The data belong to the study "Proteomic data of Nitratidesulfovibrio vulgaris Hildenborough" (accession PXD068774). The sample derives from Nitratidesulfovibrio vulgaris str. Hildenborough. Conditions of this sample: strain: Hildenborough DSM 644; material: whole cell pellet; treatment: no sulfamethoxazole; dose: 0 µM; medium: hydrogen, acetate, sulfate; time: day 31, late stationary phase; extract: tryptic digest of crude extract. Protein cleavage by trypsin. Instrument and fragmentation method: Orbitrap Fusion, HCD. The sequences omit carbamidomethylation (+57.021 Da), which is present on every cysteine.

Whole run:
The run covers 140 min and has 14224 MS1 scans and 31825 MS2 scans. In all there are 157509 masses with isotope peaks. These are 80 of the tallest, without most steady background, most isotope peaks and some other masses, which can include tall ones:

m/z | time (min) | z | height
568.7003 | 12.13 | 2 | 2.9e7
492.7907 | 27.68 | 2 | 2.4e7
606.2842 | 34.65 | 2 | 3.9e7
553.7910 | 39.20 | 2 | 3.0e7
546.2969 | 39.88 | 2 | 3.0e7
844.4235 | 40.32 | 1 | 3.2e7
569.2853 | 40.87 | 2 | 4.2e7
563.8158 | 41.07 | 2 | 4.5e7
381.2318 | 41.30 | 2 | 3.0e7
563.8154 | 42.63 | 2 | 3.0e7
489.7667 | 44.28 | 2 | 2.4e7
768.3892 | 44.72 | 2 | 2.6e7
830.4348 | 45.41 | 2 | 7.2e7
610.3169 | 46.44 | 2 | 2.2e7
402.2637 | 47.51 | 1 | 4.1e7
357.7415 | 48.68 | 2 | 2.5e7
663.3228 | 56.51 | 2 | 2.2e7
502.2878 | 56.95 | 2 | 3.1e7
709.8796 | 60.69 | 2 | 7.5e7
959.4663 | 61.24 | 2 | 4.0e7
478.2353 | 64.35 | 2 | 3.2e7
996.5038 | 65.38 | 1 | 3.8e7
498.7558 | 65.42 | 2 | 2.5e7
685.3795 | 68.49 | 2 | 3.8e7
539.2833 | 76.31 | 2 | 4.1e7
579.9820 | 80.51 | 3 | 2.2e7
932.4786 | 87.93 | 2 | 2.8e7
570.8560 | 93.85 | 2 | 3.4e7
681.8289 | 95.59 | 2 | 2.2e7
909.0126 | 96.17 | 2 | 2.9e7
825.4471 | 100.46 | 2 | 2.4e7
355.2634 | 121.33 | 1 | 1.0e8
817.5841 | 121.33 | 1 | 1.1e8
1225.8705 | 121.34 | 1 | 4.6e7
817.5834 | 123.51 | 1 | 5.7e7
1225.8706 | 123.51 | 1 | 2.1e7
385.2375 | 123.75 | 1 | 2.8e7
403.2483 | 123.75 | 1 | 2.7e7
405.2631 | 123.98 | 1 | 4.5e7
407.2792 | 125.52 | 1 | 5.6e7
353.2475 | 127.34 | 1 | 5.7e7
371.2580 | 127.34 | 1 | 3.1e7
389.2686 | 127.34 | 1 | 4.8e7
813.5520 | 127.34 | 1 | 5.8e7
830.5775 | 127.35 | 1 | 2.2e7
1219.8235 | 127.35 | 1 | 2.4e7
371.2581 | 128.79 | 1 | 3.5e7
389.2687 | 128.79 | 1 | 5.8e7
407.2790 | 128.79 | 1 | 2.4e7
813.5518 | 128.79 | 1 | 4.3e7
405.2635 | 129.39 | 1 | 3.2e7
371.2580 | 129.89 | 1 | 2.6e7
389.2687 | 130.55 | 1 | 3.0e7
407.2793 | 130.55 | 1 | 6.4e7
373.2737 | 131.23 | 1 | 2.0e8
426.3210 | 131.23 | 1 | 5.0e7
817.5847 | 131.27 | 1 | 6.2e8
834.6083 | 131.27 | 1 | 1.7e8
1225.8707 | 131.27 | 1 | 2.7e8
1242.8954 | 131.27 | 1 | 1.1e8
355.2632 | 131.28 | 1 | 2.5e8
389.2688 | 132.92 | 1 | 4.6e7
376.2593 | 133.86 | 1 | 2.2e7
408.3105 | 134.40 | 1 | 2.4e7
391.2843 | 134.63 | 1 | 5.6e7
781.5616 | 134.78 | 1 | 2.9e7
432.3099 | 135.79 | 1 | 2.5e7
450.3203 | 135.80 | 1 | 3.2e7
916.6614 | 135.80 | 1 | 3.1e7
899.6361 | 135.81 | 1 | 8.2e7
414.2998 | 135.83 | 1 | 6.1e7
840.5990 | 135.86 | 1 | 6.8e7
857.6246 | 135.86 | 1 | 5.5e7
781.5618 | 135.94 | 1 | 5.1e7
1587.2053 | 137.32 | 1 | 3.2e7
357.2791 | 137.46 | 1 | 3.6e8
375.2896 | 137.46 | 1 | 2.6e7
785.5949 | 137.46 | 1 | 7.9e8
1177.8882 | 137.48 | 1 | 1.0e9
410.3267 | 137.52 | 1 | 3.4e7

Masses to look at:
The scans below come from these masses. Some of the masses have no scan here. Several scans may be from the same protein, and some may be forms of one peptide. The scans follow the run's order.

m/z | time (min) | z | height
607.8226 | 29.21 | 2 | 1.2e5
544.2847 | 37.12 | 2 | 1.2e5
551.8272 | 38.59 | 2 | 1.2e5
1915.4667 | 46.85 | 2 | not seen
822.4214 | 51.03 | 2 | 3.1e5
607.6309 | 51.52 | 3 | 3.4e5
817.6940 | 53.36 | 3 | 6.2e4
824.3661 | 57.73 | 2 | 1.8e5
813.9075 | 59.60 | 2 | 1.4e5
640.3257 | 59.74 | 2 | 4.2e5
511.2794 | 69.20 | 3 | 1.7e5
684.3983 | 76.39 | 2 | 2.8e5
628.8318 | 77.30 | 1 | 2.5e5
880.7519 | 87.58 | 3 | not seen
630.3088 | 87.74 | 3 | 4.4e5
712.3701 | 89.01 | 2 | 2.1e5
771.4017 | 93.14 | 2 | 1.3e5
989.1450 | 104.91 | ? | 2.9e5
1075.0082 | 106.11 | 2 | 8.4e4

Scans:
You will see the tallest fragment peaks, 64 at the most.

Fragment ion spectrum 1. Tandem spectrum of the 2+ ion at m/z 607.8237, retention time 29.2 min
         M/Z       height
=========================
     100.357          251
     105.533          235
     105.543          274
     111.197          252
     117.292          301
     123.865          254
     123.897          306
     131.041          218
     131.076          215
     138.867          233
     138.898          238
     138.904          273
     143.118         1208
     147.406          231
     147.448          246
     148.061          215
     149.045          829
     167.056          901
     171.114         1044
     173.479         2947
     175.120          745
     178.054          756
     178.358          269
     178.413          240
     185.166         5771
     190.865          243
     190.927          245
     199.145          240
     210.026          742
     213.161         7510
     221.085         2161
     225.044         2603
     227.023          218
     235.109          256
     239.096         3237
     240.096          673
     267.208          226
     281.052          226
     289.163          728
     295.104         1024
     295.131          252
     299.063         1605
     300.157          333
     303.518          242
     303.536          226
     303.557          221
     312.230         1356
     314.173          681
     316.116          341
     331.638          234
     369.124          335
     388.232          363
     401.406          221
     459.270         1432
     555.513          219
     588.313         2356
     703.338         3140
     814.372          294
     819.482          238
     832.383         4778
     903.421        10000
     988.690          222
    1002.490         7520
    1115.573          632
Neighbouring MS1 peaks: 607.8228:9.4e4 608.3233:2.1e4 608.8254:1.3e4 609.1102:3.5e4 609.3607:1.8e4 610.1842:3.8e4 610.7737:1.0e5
Leading candidate: VLVAEDEAVNR - 0.99
Explained peaks:
143.118,internal-VA-CO
171.114,internal-VA
175.120,y1
185.166,a2
213.161,b2
289.163,y2
300.157,internal-VAE
312.230,b3
316.116,internal-AED
388.232,y3
459.270,y4
588.313,y5
703.338,y6
814.372,y7-H2O
832.383,y7
903.421,y8
1002.490,y9
1115.573,y10

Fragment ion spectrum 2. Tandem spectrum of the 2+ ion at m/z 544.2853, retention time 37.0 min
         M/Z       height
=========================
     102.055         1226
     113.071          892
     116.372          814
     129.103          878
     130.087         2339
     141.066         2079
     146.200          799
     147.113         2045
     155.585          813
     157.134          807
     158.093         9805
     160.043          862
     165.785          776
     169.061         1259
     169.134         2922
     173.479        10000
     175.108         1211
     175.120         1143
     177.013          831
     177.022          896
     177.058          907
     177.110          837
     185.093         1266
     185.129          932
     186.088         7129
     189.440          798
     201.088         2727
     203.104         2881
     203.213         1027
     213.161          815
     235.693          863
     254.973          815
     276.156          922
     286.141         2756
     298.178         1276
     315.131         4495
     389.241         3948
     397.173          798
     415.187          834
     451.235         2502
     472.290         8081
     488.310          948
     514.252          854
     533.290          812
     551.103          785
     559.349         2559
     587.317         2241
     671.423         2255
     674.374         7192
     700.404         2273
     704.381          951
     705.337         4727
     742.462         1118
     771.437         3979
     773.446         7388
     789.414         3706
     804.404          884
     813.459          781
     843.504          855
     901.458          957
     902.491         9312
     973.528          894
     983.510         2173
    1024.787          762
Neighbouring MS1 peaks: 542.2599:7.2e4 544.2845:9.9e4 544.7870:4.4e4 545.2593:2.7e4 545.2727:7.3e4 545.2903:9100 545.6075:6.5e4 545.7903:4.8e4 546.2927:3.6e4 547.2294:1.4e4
Leading candidate: NAEVDAVLEK - 0.99
Explained peaks:
102.055,imm. E
129.103,y1-H2O
130.087,y1-NH3
147.113,y1
158.093,a2
169.061,b2-NH3
186.088,b2
201.088,internal-AE
213.161,internal-VL
276.156,y2
286.141,internal-VDA
315.131,b3
389.241,y3
397.173,b4-NH3
415.187,internal-AEVD
488.310,y4
559.349,y5
674.374,y6
773.446,y7
902.491,y8
973.528,y9
Likely also present: TTIAIDPVTR (2+, m/z 543.81): y1 175.120, b2 203.104, y4 472.290, y5 587.317, y6 700.404, y7 771.437

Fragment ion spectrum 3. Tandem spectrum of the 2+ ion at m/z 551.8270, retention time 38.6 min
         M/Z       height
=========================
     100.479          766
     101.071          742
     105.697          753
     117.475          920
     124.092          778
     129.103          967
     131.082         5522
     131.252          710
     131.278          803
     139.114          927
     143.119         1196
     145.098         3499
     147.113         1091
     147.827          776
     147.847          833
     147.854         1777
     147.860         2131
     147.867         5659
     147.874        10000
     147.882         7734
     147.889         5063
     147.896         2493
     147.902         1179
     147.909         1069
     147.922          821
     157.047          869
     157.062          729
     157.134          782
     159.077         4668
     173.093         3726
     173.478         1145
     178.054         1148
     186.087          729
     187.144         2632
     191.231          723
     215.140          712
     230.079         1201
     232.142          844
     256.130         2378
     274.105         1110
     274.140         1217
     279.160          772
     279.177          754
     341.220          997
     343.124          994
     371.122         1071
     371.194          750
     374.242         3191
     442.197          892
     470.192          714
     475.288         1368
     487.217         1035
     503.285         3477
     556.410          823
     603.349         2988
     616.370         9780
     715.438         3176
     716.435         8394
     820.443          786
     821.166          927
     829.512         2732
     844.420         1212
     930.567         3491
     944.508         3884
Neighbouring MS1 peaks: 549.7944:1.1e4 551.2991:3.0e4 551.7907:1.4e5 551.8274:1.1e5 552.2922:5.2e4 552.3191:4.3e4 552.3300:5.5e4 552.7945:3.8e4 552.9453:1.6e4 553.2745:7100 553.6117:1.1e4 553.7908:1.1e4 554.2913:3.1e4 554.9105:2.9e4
Leading candidate: TATIIQSQLK - 0.99
Explained peaks:
101.071,imm. Q
129.103,y1-H2O
145.098,a2
147.113,y1
173.093,b2
256.130,b3-H2O
274.140,b3
475.288,y4
603.349,y5
716.435,y6
829.512,y7
930.567,y8

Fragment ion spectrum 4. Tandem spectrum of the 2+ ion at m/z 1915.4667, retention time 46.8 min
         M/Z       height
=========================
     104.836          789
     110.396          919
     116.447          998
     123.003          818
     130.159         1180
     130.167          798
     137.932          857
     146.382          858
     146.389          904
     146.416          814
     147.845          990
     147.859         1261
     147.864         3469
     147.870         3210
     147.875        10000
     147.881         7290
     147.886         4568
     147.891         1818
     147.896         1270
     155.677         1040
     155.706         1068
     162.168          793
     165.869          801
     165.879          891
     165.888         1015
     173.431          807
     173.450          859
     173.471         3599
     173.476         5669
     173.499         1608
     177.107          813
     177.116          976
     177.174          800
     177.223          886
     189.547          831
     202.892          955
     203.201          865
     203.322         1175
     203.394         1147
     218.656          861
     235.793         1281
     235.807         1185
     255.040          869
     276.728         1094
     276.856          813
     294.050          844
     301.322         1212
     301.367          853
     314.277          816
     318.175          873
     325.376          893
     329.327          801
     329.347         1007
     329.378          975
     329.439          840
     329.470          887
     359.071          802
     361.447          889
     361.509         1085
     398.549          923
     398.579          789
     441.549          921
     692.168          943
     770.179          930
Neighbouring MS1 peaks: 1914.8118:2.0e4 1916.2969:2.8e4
Leading candidate: no peptide assigned

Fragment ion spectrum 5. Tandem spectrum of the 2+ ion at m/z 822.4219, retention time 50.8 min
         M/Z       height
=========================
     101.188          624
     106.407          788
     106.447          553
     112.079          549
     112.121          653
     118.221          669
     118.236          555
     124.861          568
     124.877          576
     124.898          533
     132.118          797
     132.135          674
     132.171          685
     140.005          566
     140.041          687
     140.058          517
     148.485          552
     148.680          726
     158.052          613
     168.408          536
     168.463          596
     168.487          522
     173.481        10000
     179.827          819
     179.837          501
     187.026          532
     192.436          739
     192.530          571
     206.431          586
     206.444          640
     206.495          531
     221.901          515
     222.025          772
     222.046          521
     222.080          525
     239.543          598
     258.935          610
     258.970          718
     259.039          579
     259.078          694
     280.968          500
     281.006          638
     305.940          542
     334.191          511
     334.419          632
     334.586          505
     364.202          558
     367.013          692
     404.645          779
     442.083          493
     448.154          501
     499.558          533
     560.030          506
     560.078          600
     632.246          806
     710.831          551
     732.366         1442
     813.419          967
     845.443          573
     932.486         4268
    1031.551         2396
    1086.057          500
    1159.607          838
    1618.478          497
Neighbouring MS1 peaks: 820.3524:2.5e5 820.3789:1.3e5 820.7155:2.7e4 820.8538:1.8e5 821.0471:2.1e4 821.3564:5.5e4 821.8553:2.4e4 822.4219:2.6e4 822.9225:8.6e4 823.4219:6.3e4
Leading candidate: QDGALQVSIGQGSVER - 0.90
Explained peaks:
732.366,y7
813.419,parent-H2O(2+)
845.443,y8
932.486,y9
1031.551,y10
1159.607,y11

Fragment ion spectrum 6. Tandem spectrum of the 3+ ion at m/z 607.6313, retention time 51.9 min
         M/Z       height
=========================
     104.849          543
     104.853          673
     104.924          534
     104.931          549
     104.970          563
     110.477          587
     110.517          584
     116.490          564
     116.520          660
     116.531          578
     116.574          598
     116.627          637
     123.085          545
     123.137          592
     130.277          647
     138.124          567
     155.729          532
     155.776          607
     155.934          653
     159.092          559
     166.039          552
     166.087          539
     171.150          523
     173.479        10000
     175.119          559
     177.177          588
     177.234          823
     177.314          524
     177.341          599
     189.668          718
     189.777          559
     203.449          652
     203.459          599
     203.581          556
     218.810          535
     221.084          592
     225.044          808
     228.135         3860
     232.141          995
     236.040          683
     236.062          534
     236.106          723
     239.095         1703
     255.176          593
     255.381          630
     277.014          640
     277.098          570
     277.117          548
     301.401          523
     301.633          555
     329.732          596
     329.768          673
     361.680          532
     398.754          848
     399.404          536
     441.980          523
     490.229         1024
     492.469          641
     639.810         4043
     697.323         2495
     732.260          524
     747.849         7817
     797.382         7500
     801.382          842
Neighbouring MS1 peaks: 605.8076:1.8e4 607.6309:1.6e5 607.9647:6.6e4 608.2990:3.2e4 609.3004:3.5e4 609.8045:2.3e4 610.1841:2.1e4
Leading candidate: AGVVTDSSFRPVDEEGR - 0.99
Explained peaks:
116.574,y2(2+)
175.119,y1
228.135,b3
232.141,y2
490.229,y4
639.810,y11(2+)
697.323,y12(2+)
747.849,y13(2+)
797.382,y14(2+)
801.382,y7

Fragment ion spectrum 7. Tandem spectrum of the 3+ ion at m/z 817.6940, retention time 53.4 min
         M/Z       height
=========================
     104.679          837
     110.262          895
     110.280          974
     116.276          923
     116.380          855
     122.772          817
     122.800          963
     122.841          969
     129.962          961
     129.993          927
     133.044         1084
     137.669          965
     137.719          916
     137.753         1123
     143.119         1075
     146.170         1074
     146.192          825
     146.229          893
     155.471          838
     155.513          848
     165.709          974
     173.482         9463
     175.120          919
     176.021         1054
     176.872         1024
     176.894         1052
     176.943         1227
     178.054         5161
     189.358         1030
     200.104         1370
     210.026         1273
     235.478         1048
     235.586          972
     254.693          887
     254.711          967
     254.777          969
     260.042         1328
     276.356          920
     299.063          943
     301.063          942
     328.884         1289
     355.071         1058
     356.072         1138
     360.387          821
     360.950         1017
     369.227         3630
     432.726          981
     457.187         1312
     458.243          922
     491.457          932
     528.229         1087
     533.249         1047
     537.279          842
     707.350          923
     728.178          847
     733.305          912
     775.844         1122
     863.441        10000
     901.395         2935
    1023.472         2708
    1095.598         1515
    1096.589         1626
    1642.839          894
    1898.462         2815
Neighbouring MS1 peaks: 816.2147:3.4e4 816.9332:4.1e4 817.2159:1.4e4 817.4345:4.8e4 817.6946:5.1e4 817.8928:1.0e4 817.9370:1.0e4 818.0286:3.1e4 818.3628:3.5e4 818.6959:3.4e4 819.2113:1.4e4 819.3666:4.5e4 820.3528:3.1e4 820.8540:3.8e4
Leading candidate: LCLACDPAPCAQACPTGAYAQR - 0.90
Explained peaks:
133.044,imm. C(cam)
175.120,y1
457.187,internal-PCAQ
458.243,b4
528.229,internal-PCAQA
537.279,y4
733.305,b6
775.844,y14(2+)
863.441,y8
901.395,b8
1023.472,y9

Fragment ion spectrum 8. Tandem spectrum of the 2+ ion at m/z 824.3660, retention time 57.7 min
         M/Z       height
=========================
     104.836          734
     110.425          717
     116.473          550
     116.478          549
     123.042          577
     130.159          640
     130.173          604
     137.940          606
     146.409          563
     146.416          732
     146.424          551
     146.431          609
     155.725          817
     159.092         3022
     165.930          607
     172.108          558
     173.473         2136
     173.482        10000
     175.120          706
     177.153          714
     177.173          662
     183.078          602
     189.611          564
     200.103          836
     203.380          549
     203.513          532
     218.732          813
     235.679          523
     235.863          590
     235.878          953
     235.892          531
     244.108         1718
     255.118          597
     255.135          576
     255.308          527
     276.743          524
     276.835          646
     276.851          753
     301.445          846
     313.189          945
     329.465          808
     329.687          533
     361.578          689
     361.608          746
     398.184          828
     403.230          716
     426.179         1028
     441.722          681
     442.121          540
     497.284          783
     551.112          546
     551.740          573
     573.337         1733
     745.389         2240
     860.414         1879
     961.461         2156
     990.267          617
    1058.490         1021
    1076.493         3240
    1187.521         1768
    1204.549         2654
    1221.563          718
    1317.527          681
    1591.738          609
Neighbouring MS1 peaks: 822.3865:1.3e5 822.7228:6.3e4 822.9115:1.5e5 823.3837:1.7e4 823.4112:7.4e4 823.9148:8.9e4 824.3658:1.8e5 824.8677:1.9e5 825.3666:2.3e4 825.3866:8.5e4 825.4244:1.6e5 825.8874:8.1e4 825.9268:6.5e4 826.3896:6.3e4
Leading candidate: EAGWQDTDGDGILDR - 0.99
Explained peaks:
159.092,imm. W
175.120,y1
183.078,b2-H2O
403.230,y3
426.179,b4-H2O
573.337,y5
745.389,y7
860.414,y8
961.461,y9
1058.490,y10-H2O
1076.493,y10
1187.521,y11-NH3
1204.549,y11

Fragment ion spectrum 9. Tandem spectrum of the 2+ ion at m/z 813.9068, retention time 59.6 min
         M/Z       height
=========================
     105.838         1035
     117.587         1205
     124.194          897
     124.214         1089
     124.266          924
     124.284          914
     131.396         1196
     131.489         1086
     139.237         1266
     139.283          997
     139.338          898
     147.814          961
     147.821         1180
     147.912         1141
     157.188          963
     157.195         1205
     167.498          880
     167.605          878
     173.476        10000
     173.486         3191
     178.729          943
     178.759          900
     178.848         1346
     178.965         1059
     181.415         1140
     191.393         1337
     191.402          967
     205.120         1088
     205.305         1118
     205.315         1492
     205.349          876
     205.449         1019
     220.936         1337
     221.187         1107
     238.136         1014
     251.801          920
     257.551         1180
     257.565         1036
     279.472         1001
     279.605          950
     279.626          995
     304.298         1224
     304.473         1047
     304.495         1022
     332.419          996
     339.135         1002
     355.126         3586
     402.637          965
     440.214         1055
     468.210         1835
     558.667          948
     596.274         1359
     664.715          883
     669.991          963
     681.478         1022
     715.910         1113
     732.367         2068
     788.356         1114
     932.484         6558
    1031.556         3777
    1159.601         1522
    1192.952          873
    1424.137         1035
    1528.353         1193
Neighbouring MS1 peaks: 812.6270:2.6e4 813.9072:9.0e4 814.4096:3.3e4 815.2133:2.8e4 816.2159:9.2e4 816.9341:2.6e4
Against scan 5, this peptide measures about 17.03 Da lighter. Shared peaks include scan 5's y7, y9, y10 and y11.
Leading candidate: [-17.0265]-QDGALQVSIGQGSVER - 0.90
Explained peaks:
355.126,b4
440.214,a5
468.210,b5
596.274,b6
732.367,y7
932.484,y9
1031.556,y10
1159.601,y11

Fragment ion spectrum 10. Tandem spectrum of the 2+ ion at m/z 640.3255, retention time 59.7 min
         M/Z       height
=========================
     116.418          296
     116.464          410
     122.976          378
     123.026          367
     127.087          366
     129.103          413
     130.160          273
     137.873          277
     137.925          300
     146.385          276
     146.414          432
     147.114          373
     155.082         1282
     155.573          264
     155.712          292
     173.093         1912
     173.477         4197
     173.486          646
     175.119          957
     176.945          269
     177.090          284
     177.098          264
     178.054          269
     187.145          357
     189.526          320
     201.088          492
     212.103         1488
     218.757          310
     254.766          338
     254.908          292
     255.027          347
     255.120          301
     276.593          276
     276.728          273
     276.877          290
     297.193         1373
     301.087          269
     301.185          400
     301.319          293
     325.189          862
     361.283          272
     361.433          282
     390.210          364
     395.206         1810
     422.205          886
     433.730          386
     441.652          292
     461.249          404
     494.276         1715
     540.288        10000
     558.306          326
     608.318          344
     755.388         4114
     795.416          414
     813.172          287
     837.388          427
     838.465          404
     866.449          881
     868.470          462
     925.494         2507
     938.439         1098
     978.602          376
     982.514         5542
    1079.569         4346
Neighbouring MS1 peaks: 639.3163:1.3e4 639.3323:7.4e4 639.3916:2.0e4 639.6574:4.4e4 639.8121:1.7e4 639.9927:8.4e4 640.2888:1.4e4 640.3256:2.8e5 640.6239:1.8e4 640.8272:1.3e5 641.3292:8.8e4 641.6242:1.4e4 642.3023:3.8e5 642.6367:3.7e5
Leading candidate: AEPGGLNFVGYR - 0.99
Explained peaks:
127.087,internal-PG-CO
155.082,internal-PG
173.093,a2
175.119,y1
201.088,b2
212.103,internal-PGG
325.189,internal-PGGL
395.206,y3
494.276,y4
540.288,y10(2+)
755.388,y6
868.470,y7
925.494,y8
982.514,y9
1079.569,y10

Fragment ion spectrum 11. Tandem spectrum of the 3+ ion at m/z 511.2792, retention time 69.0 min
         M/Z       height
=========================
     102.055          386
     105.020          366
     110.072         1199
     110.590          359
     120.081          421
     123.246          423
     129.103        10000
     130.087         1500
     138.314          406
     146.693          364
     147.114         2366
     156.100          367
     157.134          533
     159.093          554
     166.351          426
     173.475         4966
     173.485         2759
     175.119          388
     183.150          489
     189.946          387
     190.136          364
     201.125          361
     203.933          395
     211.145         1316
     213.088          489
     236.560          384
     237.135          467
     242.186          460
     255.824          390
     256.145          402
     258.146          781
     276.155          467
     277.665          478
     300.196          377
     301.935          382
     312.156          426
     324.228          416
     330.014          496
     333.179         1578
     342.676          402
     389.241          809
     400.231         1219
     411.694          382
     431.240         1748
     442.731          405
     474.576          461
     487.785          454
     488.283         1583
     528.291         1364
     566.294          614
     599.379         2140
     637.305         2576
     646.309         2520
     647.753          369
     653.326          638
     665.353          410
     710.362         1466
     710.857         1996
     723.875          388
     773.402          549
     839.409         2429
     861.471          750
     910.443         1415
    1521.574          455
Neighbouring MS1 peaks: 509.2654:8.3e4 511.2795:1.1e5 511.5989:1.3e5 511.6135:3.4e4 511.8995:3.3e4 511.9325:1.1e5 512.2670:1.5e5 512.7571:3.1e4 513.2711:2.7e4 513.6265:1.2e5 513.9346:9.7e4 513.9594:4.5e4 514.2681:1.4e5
Leading candidate: ETVLDLPVHQPAGR - 0.90
Explained peaks:
102.055,a1
110.072,imm. H
175.119,y1
213.088,b2-H2O
312.156,b3-H2O
333.179,y6(2+)
400.231,y4
431.240,y8(2+)
487.785,y9(2+)
528.291,y5
665.353,y6
861.471,y8

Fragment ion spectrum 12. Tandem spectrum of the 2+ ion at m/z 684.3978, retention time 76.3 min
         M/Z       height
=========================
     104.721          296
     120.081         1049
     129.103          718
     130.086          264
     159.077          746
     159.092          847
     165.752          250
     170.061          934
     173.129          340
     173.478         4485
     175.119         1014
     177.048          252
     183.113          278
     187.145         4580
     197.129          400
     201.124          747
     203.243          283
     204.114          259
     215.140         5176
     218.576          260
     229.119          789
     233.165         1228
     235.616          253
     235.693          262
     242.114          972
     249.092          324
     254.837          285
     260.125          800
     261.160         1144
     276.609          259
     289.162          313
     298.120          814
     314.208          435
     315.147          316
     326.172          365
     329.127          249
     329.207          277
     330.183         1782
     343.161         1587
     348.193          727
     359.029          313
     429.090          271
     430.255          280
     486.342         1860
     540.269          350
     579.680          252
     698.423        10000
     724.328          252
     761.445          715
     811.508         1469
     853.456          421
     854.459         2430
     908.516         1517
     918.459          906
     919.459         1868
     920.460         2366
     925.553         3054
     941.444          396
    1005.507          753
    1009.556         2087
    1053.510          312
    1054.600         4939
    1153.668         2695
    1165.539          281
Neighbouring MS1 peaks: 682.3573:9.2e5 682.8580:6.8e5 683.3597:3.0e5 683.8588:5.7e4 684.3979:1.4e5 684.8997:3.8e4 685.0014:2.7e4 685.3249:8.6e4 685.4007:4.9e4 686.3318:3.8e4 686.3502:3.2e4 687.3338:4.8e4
Leading candidate: TLVENIPDIVVR - 0.99
Explained peaks:
175.119,y1
187.145,a2
197.129,b2-H2O
201.124,internal-VE-CO
215.140,b2
229.119,internal-VE
314.208,b3
326.172,internal-IPD
343.161,internal-VEN
486.342,y4
540.269,b5-NH3
698.423,y6
811.508,y7
908.516,y8-NH3
925.553,y8
1054.600,y9
1153.668,y10

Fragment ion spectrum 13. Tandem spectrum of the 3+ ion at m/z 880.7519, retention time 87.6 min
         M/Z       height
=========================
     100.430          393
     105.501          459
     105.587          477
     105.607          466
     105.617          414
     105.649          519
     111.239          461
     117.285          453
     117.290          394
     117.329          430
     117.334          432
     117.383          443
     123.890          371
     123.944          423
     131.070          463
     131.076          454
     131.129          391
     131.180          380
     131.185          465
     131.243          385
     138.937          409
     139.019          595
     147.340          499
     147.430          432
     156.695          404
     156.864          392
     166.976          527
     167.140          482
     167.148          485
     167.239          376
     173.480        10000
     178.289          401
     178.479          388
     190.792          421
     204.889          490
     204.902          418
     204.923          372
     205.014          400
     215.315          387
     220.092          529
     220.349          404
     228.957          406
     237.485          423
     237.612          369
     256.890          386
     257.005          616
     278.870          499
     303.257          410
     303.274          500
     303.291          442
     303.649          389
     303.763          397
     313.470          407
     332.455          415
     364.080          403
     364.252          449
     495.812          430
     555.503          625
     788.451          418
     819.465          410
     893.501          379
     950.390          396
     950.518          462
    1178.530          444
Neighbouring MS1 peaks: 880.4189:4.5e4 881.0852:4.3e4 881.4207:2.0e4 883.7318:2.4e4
Leading candidate: none found

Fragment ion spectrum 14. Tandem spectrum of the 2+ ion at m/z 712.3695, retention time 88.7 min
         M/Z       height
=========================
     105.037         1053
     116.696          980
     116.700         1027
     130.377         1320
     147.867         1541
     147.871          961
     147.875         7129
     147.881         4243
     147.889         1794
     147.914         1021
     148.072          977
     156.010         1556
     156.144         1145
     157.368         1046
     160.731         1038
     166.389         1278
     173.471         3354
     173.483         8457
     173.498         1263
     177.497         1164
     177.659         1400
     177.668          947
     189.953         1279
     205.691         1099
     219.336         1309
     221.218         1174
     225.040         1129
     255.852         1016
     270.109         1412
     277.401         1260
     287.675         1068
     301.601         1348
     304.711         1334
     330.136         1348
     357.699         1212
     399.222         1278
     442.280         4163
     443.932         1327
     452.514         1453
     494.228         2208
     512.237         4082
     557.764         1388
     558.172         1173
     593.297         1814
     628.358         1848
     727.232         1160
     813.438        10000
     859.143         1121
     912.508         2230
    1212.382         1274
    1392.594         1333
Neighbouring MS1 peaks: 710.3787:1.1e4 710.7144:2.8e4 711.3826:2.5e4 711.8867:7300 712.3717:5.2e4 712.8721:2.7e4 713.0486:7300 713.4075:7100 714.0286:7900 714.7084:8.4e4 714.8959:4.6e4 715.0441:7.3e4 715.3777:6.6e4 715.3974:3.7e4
Leading candidate: [-17.0265]-QIADTVGGAWPGLR - 0.90
Explained peaks:
442.280,y4
494.228,b5-H2O
512.237,b5
593.297,b6-H2O
628.358,y5
813.438,y8
912.508,y9

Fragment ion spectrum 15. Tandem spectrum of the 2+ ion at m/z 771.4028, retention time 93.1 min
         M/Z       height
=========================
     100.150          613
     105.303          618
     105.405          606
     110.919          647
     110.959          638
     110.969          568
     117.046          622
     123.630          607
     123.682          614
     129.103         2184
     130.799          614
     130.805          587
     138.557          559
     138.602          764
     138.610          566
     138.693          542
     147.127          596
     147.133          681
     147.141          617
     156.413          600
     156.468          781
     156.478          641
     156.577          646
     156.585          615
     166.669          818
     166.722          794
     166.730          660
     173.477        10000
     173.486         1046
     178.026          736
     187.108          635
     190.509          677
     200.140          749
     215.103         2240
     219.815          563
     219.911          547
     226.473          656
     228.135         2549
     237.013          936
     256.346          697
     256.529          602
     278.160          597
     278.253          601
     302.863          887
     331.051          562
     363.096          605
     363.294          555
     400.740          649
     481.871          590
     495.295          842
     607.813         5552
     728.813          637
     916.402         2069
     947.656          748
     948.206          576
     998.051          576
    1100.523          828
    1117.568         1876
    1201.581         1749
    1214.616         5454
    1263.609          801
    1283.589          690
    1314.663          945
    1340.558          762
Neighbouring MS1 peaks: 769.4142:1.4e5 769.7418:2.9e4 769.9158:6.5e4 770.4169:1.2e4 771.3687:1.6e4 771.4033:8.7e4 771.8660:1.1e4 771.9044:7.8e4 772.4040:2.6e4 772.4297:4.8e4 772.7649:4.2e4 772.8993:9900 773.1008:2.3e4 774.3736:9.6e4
Leading candidate: DVLPGLESEWLQR - 0.55; or other - 0.45
Explained peaks:
187.108,a2
215.103,b2
607.813,y10(2+)
1100.523,y9-NH3
1117.568,y9
1214.616,y10

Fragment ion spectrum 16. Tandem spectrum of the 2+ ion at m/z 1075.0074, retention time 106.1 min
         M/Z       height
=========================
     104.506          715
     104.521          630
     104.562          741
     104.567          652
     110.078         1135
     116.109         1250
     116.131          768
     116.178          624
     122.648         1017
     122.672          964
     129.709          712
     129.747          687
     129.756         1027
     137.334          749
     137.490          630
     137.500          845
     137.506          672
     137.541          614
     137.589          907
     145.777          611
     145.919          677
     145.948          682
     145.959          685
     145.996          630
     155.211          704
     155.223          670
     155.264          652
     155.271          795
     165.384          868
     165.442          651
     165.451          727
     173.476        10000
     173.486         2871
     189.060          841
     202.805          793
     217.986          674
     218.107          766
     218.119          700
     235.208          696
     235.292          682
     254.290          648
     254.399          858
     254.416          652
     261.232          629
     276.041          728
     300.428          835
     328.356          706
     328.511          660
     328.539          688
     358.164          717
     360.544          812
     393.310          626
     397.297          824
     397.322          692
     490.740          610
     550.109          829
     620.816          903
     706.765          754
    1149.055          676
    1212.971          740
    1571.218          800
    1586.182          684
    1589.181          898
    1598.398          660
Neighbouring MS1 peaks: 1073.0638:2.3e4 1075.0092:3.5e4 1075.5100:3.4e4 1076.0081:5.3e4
Leading candidate: not identified

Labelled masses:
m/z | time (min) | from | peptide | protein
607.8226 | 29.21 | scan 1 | VLVAEDEAVNR | Sensory/regulatory protein RpfC (Q728C4)
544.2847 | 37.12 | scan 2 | NAEVDAVLEK | Oligopeptide-binding protein, putative (Q72AB3)
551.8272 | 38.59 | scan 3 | TATIIQSQLK | Oligopeptide-binding protein, putative (Q72AB3)
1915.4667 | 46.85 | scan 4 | no label | -
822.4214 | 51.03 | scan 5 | QDGALQVSIGQGSVER | Anaerobic glycerol-3-phosphate dehydrogenase, B subunit, putative (Q72AQ3)
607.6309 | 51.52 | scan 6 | AGVVTDSSFRPVDEEGR | Anaerobic glycerol-3-phosphate dehydrogenase, B subunit, putative (Q72AQ3)
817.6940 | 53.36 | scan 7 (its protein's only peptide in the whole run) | LCLACDPAPCAQACPTGAYAQR | Iron-sulfur cluster-binding protein (Q72E92) (rests on one peptide)
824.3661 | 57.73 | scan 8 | EAGWQDTDGDGILDR | Oligopeptide-binding protein, putative (Q72AB3)
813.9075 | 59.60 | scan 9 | [-17.0265]-QDGALQVSIGQGSVER | Anaerobic glycerol-3-phosphate dehydrogenase, B subunit, putative (Q72AQ3)
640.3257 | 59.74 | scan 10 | AEPGGLNFVGYR | Oligopeptide-binding protein, putative (Q72AB3)
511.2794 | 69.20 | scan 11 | ETVLDLPVHQPAGR | Anaerobic glycerol-3-phosphate dehydrogenase, B subunit, putative (Q72AQ3)
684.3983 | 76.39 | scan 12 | TLVENIPDIVVR | Sensory/regulatory protein RpfC (Q728C4)
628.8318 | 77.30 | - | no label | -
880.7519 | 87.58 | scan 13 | no label | -
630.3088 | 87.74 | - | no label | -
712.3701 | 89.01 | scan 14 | [-17.0265]-QIADTVGGAWPGLR | Anaerobic glycerol-3-phosphate dehydrogenase, B subunit, putative (Q72AQ3)
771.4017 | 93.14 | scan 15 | DVLPGLESEWLQR (uncertain) | Sensory/regulatory protein RpfC (Q728C4), if the peptide is right
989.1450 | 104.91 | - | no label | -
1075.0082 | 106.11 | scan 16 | no label | -

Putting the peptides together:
- Scans 1 and 12: 2 peptides of Sensory/regulatory protein RpfC (DVU_2679, Q728C4). These scans cover residues 181-192 and 883-893 of its 1005 residues. Scan 15 may belong here too.
- Scans 2, 3, 8 and 10: 4 peptides of Oligopeptide-binding protein, putative (DVU_2084, Q72AB3). These scans cover residues 377-391, 412-421 and 471-492 of its 565 residues.
- Scans 5, 6, 9, 11 and 14: 4 peptides of Anaerobic glycerol-3-phosphate dehydrogenase, B subunit, putative (DVU_1939, Q72AQ3). These scans cover residues 163-176, 290-305, 333-346 and 365-381 of its 427 residues.